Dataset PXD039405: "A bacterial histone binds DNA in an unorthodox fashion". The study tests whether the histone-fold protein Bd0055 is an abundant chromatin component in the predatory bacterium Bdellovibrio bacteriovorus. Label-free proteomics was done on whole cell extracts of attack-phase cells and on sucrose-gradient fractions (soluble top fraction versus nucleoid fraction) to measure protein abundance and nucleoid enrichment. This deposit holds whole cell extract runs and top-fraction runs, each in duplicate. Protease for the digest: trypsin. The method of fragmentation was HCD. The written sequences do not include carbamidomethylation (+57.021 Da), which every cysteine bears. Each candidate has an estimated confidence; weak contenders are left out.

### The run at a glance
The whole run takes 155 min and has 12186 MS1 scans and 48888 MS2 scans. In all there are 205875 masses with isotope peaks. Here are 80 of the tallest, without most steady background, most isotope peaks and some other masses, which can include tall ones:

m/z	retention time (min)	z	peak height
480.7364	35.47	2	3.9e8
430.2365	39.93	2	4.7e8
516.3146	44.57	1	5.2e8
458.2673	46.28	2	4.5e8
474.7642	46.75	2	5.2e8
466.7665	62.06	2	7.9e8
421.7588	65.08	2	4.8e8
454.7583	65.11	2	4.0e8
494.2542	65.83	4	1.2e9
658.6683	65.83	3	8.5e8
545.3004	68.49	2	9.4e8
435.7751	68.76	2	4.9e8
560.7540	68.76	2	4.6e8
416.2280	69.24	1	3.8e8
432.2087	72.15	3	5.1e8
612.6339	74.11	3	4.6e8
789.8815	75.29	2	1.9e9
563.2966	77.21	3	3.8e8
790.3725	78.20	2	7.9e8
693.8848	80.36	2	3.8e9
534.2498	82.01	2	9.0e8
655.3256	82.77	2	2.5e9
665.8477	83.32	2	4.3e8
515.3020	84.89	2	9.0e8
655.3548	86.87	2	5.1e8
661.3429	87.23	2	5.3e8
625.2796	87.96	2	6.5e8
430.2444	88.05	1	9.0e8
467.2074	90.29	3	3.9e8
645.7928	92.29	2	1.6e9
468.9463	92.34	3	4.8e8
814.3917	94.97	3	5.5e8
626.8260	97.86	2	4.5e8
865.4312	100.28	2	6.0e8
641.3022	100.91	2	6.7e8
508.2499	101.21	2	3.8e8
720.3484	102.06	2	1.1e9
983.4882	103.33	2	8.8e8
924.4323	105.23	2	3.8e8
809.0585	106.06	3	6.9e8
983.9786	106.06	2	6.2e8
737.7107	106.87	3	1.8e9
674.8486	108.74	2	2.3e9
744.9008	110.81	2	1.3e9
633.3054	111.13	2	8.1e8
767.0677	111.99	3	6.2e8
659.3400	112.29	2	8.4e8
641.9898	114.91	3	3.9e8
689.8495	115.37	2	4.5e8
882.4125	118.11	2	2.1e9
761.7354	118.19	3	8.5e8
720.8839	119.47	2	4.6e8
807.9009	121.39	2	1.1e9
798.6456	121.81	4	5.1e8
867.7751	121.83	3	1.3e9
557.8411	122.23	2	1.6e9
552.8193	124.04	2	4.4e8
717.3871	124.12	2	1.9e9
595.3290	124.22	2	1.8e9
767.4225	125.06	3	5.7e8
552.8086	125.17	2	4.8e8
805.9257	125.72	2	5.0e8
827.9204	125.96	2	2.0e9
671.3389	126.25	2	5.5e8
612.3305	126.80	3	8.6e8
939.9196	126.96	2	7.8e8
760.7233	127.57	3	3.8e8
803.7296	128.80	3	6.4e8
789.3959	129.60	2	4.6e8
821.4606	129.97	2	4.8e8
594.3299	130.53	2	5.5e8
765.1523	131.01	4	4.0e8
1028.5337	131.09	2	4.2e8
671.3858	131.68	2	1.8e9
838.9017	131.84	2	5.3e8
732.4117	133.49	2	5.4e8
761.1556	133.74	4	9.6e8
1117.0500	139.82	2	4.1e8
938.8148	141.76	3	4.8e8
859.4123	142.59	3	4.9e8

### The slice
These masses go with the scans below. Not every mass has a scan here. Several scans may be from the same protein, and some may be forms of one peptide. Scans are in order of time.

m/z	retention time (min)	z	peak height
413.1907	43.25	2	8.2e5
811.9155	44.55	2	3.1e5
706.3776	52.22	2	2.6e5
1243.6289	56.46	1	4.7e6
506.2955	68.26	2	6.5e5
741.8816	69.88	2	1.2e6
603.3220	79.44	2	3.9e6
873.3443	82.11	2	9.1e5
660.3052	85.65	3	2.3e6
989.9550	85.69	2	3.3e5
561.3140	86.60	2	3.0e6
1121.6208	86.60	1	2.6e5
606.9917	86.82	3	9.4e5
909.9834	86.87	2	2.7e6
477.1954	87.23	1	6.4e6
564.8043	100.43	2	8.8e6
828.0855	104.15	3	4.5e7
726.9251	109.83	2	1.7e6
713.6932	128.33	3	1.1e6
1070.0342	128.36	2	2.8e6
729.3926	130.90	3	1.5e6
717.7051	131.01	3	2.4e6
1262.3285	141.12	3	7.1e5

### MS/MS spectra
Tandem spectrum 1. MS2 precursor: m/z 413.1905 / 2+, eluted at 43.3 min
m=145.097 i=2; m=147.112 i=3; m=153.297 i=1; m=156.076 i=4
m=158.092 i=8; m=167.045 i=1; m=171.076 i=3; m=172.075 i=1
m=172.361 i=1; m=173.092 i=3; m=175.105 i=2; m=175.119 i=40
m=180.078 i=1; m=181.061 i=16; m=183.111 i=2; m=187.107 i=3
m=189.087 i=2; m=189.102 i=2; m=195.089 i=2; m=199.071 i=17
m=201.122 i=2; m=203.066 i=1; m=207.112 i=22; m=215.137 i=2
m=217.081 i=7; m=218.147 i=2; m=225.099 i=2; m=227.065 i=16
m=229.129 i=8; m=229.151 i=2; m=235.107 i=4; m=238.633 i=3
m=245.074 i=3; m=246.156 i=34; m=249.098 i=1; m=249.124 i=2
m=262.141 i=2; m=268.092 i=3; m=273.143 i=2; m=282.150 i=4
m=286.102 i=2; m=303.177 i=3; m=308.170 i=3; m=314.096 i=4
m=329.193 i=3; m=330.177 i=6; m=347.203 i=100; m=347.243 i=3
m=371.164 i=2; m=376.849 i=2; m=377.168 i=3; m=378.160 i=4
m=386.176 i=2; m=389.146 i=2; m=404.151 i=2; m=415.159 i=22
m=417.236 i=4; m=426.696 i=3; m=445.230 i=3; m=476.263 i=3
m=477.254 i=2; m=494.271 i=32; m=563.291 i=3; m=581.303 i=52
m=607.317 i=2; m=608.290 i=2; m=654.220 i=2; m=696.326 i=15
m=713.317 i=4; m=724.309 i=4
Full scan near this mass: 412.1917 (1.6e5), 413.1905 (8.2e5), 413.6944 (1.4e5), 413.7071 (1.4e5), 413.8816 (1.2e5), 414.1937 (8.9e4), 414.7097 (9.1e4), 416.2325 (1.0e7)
Peak annotations: y(1) +R 175.119; y(2) +A 246.156; y(3) +T 347.203; y(4) +F 494.271; y(5) +S 581.303; y(6) +D 696.326; b(2) +ED 245.074; y(1)-NH3 158.092; y(2)-NH3 229.129; y(3)-H2O 329.193; y(3)-NH3 330.177; y(4)-H2O 476.263; y(4)-H2O++ 238.633; y(5)-H2O 563.291; y(5)-H2O++ 282.150; b(2)-H2O 227.065; b(3)-H2O 314.096; a(2) 217.081; int TA-CO 145.097; int TA 173.092; int DS 203.066; int SF-CO 207.112; int SF 235.107; int FT 249.124
Proposed peptides:
1. EDSFTAR 0.99
Protein: FecR protein domain-containing protein (Bd1118, Q6MNW2)

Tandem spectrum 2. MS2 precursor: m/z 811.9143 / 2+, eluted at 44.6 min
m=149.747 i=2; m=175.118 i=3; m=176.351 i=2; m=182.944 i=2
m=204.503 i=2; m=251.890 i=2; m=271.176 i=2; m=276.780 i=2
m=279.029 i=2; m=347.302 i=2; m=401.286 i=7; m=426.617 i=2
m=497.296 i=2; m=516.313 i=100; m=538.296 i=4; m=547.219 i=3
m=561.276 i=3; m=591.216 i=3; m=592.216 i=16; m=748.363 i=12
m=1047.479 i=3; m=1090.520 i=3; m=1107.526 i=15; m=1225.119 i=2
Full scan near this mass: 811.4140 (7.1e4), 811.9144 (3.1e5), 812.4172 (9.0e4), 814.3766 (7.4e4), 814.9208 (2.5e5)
Peak annotations: no assignments
Proposed peptides: unassigned

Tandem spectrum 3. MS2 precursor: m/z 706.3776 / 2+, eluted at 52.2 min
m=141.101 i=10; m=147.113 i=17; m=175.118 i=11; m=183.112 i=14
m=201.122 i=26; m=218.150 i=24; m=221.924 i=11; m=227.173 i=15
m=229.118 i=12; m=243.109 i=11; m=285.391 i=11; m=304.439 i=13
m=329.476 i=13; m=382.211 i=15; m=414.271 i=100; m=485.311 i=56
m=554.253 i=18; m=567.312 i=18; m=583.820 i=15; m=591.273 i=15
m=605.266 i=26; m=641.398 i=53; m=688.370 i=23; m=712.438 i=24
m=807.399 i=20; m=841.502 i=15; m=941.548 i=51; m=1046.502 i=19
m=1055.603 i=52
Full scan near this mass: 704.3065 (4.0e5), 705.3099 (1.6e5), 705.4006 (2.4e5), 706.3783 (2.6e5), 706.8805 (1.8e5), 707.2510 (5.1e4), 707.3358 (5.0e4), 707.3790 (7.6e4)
Peak annotations: y(1) +K 147.113; y(2) +A 218.150; y(4) +PV 414.271; y(5) +A 485.311; y(7) +VQ 712.438; y(9) +TQ 941.548; y(10) +N 1055.603; b(2) +EV 229.118; y(11)-NH3++ 583.820; b(5)-H2O 554.253; a(2) 201.122; int QN 243.109
Proposed peptides:
1. EVQNTQVQAPVAK 0.99
Protein: FecR protein domain-containing protein (Bd1118, Q6MNW2)

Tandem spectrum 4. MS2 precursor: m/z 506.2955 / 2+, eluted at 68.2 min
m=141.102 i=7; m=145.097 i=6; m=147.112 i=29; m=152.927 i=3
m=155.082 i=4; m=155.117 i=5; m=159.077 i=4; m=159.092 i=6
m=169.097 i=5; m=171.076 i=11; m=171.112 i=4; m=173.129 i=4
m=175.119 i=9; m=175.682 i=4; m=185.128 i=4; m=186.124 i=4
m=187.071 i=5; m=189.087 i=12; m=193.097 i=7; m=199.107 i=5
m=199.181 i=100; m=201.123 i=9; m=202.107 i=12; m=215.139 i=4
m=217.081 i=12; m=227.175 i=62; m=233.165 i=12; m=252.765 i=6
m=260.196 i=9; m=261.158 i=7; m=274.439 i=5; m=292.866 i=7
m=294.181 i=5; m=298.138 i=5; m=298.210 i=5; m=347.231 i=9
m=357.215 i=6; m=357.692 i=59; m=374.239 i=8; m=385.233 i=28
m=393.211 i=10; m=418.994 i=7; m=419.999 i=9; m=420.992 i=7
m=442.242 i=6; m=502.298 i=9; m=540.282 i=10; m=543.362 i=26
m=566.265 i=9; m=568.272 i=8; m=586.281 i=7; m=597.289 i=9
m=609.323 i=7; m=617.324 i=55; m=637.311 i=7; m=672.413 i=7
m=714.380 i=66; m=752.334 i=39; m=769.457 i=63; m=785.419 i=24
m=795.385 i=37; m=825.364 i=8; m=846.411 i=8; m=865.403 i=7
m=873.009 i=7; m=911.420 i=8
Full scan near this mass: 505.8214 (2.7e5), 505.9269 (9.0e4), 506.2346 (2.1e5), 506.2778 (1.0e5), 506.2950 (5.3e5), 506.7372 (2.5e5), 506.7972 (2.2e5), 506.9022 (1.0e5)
Peak annotations: y(1) +K 147.112; y(2) +I 260.196; y(3) +N 374.239; y(5) +GA 502.298; y(6) +N(deam) 617.324; y(7) +P 714.380; y(7)++ 357.692; y(8) +A 785.419; y(8)++ 393.211; b(2) +LI 227.175; b(3) +A 298.210; y(3)-NH3 357.215; a(2) 199.181; int AP-CO 141.102; int AP 169.097; int IA 185.128; int PN(deam)GANI 568.272
Proposed peptides:
1. LIAPN(deam)GANIK 0.99
Protein: DNA polymerase III subunit delta' (holB, Q6MP27)

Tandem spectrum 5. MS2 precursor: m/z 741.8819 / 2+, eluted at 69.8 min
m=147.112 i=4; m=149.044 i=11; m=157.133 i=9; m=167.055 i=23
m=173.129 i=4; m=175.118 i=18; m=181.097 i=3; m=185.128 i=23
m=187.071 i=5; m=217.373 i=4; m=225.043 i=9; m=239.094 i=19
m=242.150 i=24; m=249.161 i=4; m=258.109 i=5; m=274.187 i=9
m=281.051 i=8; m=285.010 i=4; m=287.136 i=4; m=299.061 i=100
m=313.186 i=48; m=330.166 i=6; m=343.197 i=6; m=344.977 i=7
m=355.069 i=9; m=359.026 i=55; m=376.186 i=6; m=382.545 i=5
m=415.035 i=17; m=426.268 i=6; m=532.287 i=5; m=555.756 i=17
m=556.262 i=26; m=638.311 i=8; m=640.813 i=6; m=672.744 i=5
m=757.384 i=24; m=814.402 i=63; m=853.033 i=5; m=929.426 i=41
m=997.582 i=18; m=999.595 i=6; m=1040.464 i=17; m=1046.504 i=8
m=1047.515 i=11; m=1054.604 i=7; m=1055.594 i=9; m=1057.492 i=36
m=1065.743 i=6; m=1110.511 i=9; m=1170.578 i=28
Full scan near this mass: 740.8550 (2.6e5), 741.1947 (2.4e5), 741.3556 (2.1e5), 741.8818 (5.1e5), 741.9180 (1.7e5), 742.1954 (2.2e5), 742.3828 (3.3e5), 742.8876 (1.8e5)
Peak annotations: y(1) +R 175.118; y(2) +V 274.187; y(6) 757.384; y(7) +G 814.402; y(8) +D 929.426; y(9) +Q 1057.492; y(10) +L 1170.578; b(2) +LA 185.128; b(3) +Q 313.186; b(4) +L 426.268; y(9)-NH3 1040.464; y(11)-H2O++ 640.813; a(2) 157.133; int QL 242.150; int EQ 258.109
Proposed peptides:
1. LAQLQDGPEQEVR 0.99
Protein: DNA polymerase III subunit delta' (holB, Q6MP27)

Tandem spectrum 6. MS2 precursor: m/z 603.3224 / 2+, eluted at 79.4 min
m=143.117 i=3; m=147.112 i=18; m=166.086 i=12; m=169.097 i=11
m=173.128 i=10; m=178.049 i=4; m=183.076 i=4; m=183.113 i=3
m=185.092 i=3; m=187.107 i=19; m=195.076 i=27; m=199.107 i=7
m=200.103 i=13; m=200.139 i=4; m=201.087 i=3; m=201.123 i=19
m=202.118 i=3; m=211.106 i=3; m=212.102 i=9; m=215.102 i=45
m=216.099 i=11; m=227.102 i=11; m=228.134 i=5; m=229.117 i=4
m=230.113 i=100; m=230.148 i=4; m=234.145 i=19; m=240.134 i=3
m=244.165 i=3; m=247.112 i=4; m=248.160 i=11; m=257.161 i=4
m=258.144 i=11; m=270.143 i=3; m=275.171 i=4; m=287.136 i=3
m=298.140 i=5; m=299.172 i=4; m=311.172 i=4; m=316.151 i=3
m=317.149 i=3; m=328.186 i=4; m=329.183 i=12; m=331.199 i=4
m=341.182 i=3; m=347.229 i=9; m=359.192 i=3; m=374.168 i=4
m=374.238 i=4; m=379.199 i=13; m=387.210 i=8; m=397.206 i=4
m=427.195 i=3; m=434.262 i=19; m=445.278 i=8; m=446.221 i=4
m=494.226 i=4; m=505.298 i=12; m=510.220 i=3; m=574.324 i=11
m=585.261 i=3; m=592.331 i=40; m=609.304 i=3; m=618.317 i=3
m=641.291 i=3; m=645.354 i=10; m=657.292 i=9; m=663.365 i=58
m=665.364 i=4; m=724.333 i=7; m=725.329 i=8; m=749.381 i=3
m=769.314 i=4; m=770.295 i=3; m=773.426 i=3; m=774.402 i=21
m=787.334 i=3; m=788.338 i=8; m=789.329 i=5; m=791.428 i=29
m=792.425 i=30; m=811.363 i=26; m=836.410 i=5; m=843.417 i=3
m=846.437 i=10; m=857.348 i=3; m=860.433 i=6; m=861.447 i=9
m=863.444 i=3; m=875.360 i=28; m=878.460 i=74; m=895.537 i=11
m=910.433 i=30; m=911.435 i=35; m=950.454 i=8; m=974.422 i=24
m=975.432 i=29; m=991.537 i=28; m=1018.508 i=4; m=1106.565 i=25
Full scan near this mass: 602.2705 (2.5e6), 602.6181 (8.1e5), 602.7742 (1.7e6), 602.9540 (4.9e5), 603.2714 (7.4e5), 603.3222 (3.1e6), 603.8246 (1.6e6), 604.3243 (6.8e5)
Peak annotations: y(1) +K 147.112; y(2) +S 234.145; y(3) +L 347.229; y(4) +S 434.262; y(5) +A 505.298; y(6) +S 592.331; y(7) +A 663.365; y(8) +Q 791.428; y(9) +S 878.460; y(10) +L 991.537; y(11) +D 1106.565; b(2) +VD 215.102; b(3) +L 328.186; y(6)-H2O 574.324; y(7)-H2O 645.354; y(8)-H2O 773.426; y(8)-NH3 774.402; y(8)-H2O++ 387.210; y(9)-H2O 860.433; y(9)-NH3 861.447; b(4)-H2O 397.206; a(2) 187.107; int ASA-H2O 212.102; int ASA 230.113; int SQA 287.136; int DLS-H2O 298.140; int LSQ-H2O 311.172; int DLS 316.151; int LSQ 329.183; int SASL 359.192; int SQAS 374.168
Proposed peptides:
1. VDLSQASASLSK 0.99
Protein: FecR protein domain-containing protein (Bd1118, Q6MNW2)
Likely also present: AQVGNDDSPEFAEAVQK [z=3] - b(2) 200.103; y(2) 275.171; b(3) 299.172; y(3) 374.238; y(4) 445.278; b(6) 585.261; y(7) 792.425

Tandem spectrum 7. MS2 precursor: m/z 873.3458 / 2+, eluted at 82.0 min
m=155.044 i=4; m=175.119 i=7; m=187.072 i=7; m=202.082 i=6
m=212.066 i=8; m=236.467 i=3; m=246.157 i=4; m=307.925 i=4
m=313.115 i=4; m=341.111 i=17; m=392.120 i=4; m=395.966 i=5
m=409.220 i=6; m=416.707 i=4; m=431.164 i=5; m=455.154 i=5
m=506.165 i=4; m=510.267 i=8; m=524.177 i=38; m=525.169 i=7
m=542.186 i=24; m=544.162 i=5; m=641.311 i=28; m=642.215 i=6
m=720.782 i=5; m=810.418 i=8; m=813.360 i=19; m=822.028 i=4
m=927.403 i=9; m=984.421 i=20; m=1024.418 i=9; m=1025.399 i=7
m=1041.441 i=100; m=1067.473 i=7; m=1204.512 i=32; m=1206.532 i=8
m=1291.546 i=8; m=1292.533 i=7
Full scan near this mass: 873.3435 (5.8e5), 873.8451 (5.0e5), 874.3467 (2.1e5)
Peak annotations: no assignments
Proposed peptides: unidentified

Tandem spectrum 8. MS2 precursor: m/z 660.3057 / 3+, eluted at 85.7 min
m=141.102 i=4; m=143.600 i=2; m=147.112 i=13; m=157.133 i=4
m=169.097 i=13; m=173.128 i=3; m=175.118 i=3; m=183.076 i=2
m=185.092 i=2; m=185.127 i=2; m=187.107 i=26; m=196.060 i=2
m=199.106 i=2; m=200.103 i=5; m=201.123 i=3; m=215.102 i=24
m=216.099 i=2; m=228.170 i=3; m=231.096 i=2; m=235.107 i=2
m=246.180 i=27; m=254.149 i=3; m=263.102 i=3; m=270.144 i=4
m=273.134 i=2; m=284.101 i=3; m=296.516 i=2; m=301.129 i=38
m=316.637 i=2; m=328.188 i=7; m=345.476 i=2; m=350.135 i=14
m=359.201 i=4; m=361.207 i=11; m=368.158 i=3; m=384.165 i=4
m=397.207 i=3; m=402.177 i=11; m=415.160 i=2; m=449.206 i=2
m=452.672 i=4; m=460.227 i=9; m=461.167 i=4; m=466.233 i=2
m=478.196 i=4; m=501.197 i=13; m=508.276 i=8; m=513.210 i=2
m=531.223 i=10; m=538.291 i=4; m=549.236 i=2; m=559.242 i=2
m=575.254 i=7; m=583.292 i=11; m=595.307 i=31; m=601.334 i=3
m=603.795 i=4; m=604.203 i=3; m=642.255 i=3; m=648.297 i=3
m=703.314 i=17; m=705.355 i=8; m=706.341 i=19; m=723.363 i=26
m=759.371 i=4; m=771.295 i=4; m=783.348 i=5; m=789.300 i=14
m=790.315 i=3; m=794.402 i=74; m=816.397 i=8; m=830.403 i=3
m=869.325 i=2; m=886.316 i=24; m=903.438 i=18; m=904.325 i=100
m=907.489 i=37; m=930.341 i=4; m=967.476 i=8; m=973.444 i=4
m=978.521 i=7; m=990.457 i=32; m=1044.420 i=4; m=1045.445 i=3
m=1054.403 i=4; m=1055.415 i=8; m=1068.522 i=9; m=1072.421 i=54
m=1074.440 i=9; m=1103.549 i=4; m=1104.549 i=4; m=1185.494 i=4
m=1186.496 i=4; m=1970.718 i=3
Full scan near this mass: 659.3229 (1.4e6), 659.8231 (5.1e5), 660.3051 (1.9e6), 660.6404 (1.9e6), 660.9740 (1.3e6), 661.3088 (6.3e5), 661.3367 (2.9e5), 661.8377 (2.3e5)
Peak annotations: y(1) +K 147.112; y(2) +V 246.180; y(3) +D 361.207; y(4) +F 508.276; y(5) +S 595.307; y(6) +Q 723.363; y(7) +A 794.402; y(8) +L 907.489; y(9) +A 978.521; y(10)++ +P 538.291; b(2) +YH 301.129; b(3) +T 402.177; b(4) +E 531.223; b(6) +EE 789.300; b(7) +D 904.325; b(7)++ 452.672; b(8)++ +P 501.197; b(9) +A 1072.421; b(10) +L 1185.494; y(2)-H2O 228.170; y(6)-H2O 705.355; y(6)-NH3 706.341; b(3)-H2O 384.165; b(4)-H2O 513.210; b(5)-H2O 642.255; b(6)-H2O 771.295; b(7)-H2O 886.316; b(9)-H2O 1054.403; a(2) 273.134; a(9) 1044.420; int PA-CO 141.102; int AL-CO 157.133; int PA 169.097; int AL 185.127; int AQ 200.103; int QS 216.099; int TE 231.096; int SF 235.107; int FD 263.102; int SFD 350.135; int HTE 368.158; int DPAL 397.207; int SFDV 449.206; b(10) M+1 1186.496
Proposed peptides:
1. YHTEEEDPALAQSFDVK 0.99
Protein: FecR protein domain-containing protein (Bd1118, Q6MNW2)
Likely also present: DVISSLQDNNGR [z=2] - y(1) 175.118; b(2) 215.102; b(3) 328.188; y(4) 460.227; y(5) 575.254; y(6) 703.314; y(7) 816.397; y(9) 990.457; y(10) 1103.549

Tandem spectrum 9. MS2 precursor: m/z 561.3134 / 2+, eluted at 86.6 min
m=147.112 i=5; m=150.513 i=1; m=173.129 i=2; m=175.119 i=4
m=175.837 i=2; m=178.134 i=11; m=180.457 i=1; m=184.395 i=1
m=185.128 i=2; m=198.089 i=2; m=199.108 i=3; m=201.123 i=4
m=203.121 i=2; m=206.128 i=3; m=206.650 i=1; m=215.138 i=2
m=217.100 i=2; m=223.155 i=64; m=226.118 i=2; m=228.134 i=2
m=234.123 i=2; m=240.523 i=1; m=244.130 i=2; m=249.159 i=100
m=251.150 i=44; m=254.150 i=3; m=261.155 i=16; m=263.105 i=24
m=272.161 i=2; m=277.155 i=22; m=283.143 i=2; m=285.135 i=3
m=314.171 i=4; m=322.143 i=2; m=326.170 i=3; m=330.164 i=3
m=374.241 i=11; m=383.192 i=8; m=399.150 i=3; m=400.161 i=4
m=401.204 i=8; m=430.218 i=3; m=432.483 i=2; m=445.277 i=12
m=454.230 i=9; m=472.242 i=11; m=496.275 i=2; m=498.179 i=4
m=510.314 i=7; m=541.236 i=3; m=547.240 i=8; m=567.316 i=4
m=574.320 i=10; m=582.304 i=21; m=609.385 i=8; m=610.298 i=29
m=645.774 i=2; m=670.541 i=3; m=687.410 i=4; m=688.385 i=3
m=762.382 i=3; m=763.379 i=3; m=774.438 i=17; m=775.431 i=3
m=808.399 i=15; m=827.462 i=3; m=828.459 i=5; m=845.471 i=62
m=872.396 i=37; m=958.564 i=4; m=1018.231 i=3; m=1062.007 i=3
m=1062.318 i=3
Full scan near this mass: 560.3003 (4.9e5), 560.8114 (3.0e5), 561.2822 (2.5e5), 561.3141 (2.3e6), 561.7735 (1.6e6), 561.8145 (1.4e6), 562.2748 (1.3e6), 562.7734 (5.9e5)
Peak annotations: y(1) +K 147.112; y(2) +N 261.155; y(3) +L 374.241; y(4) +A 445.277; y(5) +E 574.320; y(6) +I 687.410; y(7) +S 774.438; y(8) +A 845.471; y(9) +I 958.564; b(2) +YI 277.155; y(2)-NH3 244.130; y(8)-H2O 827.462; y(8)-NH3 828.459; a(2) 249.159; int IAS-H2O 254.150; int IAS 272.161; int IEA 314.171; int SIE 330.164; int ASIE 401.204
Proposed peptides:
1. YIASIEALNK 0.99
Protein: FecR protein domain-containing protein (Bd1118, Q6MNW2)

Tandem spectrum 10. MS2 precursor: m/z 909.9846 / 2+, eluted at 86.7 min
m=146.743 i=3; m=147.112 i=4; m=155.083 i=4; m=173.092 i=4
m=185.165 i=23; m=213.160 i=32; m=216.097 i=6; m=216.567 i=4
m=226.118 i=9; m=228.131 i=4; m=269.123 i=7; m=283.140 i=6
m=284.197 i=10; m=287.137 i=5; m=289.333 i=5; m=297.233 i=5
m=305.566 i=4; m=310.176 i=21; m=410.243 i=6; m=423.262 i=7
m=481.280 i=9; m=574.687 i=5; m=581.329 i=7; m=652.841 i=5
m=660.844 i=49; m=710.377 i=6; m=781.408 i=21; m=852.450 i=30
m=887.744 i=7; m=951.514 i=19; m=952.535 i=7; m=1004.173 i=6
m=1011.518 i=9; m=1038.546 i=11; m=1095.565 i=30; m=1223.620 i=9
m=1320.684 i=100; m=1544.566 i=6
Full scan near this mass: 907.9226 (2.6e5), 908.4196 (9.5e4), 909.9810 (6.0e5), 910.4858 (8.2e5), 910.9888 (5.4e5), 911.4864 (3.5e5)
Peak annotations: y(1) +K 147.112; y(2) +Y 310.176; y(3) +I 423.262; y(5) +SA 581.329; y(6) +E 710.377; y(8) +AA 852.450; y(9) +V 951.514; y(11) +GS 1095.565; y(12) +Q 1223.620; y(13) +P 1320.684; y(13)++ 660.844; b(2) +LV 213.160; b(3) +A 284.197; b(8) 781.408; b(11) +SVA 1038.546; b(5)-H2O 481.280; a(2) 185.165; int AT-H2O 155.083; int AT 173.092; int TN 216.097; int PQ 226.118; int ATN-H2O 269.123; int PQG 283.140; int ATN 287.137
Proposed peptides:
1. LVATNPQGSVAAESAIYK 0.99
Protein: FecR protein domain-containing protein (Bd1118, Q6MNW2)

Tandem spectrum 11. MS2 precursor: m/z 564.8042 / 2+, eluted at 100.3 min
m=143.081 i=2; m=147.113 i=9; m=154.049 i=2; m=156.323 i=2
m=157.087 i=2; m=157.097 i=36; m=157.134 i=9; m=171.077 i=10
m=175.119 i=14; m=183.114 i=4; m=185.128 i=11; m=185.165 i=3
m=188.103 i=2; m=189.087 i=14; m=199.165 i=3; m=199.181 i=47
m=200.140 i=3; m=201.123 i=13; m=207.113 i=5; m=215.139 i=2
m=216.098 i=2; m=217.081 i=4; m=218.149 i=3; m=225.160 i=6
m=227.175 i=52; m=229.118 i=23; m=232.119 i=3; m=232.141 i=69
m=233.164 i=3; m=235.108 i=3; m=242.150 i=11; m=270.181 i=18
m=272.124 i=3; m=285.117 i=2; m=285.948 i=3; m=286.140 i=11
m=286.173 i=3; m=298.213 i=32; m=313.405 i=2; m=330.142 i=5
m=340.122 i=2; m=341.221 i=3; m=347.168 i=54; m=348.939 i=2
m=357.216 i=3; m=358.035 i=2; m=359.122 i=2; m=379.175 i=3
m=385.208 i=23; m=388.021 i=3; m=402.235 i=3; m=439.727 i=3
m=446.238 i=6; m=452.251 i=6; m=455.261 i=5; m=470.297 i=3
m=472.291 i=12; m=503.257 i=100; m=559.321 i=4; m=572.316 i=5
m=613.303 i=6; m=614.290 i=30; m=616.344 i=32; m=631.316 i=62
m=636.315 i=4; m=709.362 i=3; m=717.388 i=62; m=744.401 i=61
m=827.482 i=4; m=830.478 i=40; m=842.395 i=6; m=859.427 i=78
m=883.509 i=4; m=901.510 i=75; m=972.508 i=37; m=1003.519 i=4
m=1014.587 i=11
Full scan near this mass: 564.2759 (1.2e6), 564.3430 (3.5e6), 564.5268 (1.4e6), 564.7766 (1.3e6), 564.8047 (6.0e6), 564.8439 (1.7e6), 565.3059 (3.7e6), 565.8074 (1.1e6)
Peak annotations: no assignments
Proposed peptides: unidentified
Seems to contain ions of: ILALTGSPLSR [z=2] - y(1) 175.119; b(2) 227.175; b(3) 298.213; y(4) 472.291; y(5) 559.321; y(6) 616.344; y(7) 717.388; y(8) 830.478; y(9) 901.510

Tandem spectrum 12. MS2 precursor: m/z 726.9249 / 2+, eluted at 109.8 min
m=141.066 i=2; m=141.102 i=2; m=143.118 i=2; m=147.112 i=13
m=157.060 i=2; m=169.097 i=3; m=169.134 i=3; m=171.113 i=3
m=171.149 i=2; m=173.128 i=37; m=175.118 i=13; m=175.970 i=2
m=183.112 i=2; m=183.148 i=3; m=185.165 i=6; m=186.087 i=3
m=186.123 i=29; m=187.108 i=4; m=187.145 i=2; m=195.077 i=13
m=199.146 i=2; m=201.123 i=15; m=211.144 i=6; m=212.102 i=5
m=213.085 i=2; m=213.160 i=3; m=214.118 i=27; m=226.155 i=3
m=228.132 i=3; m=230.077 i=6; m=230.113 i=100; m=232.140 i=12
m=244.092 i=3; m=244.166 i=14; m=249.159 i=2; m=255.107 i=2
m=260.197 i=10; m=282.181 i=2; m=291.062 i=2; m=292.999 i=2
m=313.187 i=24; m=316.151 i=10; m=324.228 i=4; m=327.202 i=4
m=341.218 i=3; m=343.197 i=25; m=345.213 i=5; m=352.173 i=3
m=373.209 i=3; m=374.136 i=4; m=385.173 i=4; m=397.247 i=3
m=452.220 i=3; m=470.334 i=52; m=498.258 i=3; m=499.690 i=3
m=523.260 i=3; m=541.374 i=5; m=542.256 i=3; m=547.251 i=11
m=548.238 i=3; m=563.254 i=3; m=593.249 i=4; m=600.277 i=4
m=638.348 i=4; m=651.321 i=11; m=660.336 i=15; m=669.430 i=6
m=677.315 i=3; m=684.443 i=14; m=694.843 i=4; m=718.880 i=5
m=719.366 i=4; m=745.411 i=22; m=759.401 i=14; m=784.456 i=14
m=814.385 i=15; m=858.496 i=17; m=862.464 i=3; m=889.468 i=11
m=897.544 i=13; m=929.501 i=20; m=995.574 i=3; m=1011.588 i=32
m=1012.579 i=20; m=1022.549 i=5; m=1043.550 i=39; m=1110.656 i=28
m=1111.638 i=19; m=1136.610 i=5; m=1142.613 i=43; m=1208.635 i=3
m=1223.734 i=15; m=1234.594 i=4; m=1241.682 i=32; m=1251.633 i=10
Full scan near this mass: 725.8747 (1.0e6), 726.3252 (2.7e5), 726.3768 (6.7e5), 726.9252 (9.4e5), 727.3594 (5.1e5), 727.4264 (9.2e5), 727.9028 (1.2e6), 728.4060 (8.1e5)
Peak annotations: y(1) +K 147.112; y(2) +I 260.197; y(4) +PL 470.334; y(5) +A 541.374; y(6) +Q 669.430; y(7) +D 784.456; y(8) +L 897.544; y(9) +N 1011.588; y(10) +V 1110.656; y(11) +I 1223.734; b(2) +TQ 230.113; b(3) +I 343.197; b(2)-H2O 212.102; b(2)-NH3 213.085; int APL 282.181; int PLI 324.228; int IVN 327.202; int QIV 341.218
Proposed peptides:
1. TQIVNLDQAPLIK 0.99
Protein: DNA polymerase III subunit delta' (holB, Q6MP27)
Likely also present: NVVVNGLVLAEDGR [z=2] - y(1) 175.118; b(2) 214.118; y(2) 232.140; b(3) 313.187; y(5) 547.251; y(6) 660.336; y(7) 759.401; y(9) 929.501; y(10) 1043.550; y(11) 1142.613; y(12) 1241.682

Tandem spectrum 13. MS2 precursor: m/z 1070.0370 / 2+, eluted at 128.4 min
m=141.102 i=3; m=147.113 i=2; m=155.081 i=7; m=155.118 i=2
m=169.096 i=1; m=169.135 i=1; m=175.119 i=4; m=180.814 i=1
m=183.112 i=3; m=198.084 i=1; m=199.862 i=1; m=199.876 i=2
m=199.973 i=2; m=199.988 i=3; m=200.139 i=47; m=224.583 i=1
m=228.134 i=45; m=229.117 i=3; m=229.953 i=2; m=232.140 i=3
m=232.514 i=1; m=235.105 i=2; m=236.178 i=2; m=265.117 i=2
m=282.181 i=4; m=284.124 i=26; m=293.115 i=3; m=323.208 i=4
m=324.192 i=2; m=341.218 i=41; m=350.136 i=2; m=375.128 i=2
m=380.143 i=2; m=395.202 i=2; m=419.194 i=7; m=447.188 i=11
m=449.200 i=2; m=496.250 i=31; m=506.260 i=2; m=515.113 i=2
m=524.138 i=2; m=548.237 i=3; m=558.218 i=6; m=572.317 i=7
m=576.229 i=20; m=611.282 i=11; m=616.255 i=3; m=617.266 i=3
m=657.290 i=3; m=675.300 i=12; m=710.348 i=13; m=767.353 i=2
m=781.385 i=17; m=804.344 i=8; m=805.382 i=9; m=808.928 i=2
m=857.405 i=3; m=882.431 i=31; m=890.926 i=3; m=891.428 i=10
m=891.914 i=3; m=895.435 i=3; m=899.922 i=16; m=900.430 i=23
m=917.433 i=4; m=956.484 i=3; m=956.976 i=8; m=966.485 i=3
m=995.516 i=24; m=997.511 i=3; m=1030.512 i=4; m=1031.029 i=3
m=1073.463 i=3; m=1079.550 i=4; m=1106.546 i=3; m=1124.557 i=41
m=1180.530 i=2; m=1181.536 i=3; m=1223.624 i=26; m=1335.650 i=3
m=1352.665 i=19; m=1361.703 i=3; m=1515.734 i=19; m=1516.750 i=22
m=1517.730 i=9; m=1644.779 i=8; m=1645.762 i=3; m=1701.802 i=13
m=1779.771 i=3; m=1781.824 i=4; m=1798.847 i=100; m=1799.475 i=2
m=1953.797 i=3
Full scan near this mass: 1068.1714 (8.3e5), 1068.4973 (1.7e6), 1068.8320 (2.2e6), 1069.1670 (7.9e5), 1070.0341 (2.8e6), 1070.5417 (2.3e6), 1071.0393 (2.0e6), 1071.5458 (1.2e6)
Peak annotations: y(1) +R 175.119; y(2) +G 232.140; y(3) +Y 395.202; y(4) +T 496.250; y(5) +D 611.282; y(6) +V 710.348; y(7) +A 781.385; y(8) +T 882.431; y(9) +L 995.516; y(10) +E 1124.557; y(11) +V 1223.624; y(12) +E 1352.665; y(13) +Y 1515.734; y(14) +E 1644.779; y(15) +G 1701.802; y(16) +P 1798.847; y(16)++ 899.922; b(2) +NL 228.134; b(3) +L 341.218; y(10)-H2O 1106.546; y(12)-NH3 1335.650; y(16)-NH3 1781.824; y(16)-H2O++ 890.926; b(3)-H2O 323.208; b(3)-NH3 324.192; b(9)-H2O 997.511; a(2) 200.139; int PG 155.081; int EV 229.117; int TY 265.117; int PGE 284.124; int EY 293.115; int GEY 350.136; int DTY 380.143; int PGEY 447.188; int PGEYE 576.229; int PGEYEV 675.300; y(16)++ M+1 900.430; y(13) M+1 1516.750
Proposed peptides:
1. NLLPGEYEVELTAVDTYGR 0.99
Protein: FecR protein domain-containing protein (Bd1118, Q6MNW2)

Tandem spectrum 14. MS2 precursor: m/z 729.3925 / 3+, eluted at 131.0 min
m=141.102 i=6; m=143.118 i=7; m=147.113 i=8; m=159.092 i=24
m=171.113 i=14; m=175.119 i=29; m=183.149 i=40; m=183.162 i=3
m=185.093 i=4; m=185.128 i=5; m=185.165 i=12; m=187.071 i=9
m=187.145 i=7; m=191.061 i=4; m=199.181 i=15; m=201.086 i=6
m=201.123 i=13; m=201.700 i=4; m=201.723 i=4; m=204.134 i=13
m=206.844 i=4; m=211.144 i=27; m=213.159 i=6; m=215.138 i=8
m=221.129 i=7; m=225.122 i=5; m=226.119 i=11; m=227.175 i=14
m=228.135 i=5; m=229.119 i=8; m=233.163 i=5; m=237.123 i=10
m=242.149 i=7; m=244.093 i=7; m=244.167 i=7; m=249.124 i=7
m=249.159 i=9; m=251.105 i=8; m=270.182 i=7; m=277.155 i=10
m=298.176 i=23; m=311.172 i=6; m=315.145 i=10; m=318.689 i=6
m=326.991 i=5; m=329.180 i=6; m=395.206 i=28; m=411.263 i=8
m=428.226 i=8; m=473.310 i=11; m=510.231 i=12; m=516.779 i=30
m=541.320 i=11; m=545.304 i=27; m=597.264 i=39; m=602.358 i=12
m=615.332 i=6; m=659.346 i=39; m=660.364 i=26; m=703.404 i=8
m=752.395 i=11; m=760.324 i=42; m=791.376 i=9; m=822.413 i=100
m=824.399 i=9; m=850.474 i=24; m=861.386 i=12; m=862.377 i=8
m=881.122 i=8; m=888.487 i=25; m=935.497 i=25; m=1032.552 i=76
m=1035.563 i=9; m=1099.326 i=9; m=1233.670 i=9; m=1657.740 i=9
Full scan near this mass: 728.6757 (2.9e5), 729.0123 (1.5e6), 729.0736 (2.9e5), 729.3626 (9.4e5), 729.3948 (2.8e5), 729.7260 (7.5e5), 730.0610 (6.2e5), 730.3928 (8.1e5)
Peak annotations: y(1) +R 175.119; y(5) 545.304; y(6) +N 659.346; y(7) +Y 822.413; y(8) +L 935.497; y(9) +P 1032.552; y(9)++ 516.779; b(2) +LL 227.175; b(4) +WQ 541.320; b(7)-NH3 850.474; b(11)-H2O 1233.670; a(2) 199.181; immonium W 159.092
Proposed peptides:
1. LLWQLVNTGEPLYNGEAIR 0.90
Protein: FecR protein domain-containing protein (Bd1118, Q6MNW2)

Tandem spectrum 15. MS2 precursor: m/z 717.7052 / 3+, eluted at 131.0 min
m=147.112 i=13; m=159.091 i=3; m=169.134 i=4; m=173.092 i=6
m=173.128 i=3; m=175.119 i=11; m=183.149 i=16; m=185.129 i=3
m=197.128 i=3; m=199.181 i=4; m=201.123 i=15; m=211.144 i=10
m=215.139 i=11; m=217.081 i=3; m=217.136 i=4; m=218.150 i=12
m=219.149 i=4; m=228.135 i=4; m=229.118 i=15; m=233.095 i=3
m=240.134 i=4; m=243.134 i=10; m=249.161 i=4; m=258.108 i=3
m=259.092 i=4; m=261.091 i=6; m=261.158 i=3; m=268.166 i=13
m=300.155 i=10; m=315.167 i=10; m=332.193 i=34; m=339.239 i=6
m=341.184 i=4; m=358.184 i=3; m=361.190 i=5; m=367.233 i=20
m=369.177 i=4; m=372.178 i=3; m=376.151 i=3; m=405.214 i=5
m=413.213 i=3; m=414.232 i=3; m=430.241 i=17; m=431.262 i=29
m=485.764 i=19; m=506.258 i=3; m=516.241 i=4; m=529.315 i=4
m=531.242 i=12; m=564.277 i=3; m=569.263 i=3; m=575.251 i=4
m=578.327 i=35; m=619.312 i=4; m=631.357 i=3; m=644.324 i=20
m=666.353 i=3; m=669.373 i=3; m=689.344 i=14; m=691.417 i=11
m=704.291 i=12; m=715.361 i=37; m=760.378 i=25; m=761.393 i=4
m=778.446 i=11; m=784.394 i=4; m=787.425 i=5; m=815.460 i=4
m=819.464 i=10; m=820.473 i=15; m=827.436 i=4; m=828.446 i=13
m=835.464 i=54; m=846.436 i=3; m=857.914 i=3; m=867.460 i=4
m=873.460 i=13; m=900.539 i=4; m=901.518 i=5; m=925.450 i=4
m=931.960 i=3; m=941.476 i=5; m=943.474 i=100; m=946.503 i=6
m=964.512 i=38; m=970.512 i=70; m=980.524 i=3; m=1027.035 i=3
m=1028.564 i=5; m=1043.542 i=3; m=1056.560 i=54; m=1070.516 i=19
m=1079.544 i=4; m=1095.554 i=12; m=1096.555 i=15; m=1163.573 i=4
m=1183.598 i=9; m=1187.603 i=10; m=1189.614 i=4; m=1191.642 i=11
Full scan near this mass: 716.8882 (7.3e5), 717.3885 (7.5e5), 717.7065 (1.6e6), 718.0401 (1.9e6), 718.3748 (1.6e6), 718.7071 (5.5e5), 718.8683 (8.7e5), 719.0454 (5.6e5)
Peak annotations: y(1) +K 147.112; y(2) +A 218.150; y(3) +N 332.193; y(4) +V 431.262; y(5) +F 578.327; y(6) +L 691.417; y(7) +S 778.446; y(8) +G 835.464; y(9) +E 964.512; y(10) +M 1095.554; b(3)++ +KSE 173.092; b(5) +GE 531.242; b(6) +I 644.324; b(7) +A 715.361; b(7)++ 358.184; b(8) +L 828.446; b(9) +D 943.474; b(10) +L 1056.560; b(11) +M 1187.603; y(2)-NH3 201.123; y(3)-NH3 315.167; y(4)-NH3 414.232; y(9)-H2O 946.503; a(10) 1028.564; int IA 185.129; int EI-CO 215.139; int SE 217.081; int LD 229.118; int ME-CO 233.095; int EI 243.134; int ME 261.091; int LF 261.158; int GEI 300.155; int FVN 361.190; int GSLF 405.214; y(10) M+1 1096.555
Proposed peptides:
1. KSEGEIALDLMEGSLFVNAK 0.99
Protein: FecR protein domain-containing protein (Bd1118, Q6MNW2)

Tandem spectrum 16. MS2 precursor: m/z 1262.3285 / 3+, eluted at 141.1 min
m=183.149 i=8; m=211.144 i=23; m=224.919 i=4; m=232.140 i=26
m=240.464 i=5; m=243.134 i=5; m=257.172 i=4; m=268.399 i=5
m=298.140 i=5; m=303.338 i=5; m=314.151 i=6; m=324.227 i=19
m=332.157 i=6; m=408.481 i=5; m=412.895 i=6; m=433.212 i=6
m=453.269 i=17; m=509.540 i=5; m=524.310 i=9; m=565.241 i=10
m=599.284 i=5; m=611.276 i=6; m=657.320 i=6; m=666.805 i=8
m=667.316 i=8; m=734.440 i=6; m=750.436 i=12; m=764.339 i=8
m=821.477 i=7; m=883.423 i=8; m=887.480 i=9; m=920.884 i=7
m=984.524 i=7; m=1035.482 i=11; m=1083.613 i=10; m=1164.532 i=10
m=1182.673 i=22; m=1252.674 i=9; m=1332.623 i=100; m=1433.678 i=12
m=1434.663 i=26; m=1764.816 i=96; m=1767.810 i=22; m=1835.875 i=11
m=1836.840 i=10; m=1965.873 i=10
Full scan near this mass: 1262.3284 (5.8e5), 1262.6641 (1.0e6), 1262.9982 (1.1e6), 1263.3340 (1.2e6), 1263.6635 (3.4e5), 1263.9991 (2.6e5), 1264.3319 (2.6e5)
Peak annotations: y(2) +GR 232.140; y(5) +SMD 565.241; y(7) +QA 764.339; y(10) +GTL 1035.482; y(11) +E 1164.532; y(13) +PA 1332.623; y(13)++ 666.805; y(14) +T 1433.678; y(17) +PSF 1764.816; y(18) +A 1835.875; b(9) 887.480; b(11)-H2O 1083.613; b(12)-H2O 1182.673; int PL-CO 183.149; int PL 211.144; int LE 243.134; int EAP 298.140; int LPL 324.227; int PLLE 453.269; int PLLEA 524.310
Proposed peptides:
1. VLGTTSSQILTVSPLPLLEAPSFTPAEGTLQASMDGR 0.90
Protein: FecR protein domain-containing protein (Bd1118, Q6MNW2)

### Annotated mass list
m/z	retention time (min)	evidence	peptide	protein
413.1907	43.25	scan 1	EDSFTAR	FecR protein domain-containing protein (Q6MNW2)
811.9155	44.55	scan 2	unknown	-
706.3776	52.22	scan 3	EVQNTQVQAPVAK	FecR protein domain-containing protein (Q6MNW2)
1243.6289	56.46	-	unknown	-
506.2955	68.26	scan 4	LIAPN(deam)GANIK	holB
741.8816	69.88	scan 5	LAQLQDGPEQEVR	holB
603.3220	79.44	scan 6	VDLSQASASLSK	FecR protein domain-containing protein (Q6MNW2)
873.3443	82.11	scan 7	unknown	-
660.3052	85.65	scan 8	YHTEEEDPALAQSFDVK	FecR protein domain-containing protein (Q6MNW2)
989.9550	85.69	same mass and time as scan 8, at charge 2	YHTEEEDPALAQSFDVK	FecR protein domain-containing protein (Q6MNW2)
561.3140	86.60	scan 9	YIASIEALNK	FecR protein domain-containing protein (Q6MNW2)
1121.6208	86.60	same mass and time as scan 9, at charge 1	YIASIEALNK	FecR protein domain-containing protein (Q6MNW2)
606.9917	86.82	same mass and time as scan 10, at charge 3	LVATNPQGSVAAESAIYK	FecR protein domain-containing protein (Q6MNW2)
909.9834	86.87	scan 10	LVATNPQGSVAAESAIYK	FecR protein domain-containing protein (Q6MNW2)
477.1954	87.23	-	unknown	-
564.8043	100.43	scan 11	unknown	-
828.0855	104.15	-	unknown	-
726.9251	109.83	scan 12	TQIVNLDQAPLIK	holB
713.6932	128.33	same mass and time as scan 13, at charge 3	NLLPGEYEVELTAVDTYGR	FecR protein domain-containing protein (Q6MNW2)
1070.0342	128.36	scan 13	NLLPGEYEVELTAVDTYGR	FecR protein domain-containing protein (Q6MNW2)
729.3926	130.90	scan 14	LLWQLVNTGEPLYNGEAIR	FecR protein domain-containing protein (Q6MNW2)
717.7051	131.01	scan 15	KSEGEIALDLMEGSLFVNAK	FecR protein domain-containing protein (Q6MNW2)
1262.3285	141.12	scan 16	VLGTTSSQILTVSPLPLLEAPSFTPAEGTLQASMDGR	FecR protein domain-containing protein (Q6MNW2)

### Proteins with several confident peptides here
- Scans 1, 3, 6, 8, 9, 10, 13, 14, 15 and 16: 10 peptides of FecR protein domain-containing protein (Bd1118, Q6MNW2). These scans cover residues 60-78, 108-127, 147-158, 262-279, 343-349, 435-464, 468-477, 481-517 and 556-574 of its 603 residues.
- Scans 4, 5 and 12: 3 peptides of DNA polymerase III subunit delta' (holB, Q6MP27). These scans cover residues 80-89, 192-204 and 259-271 of its 314 residues.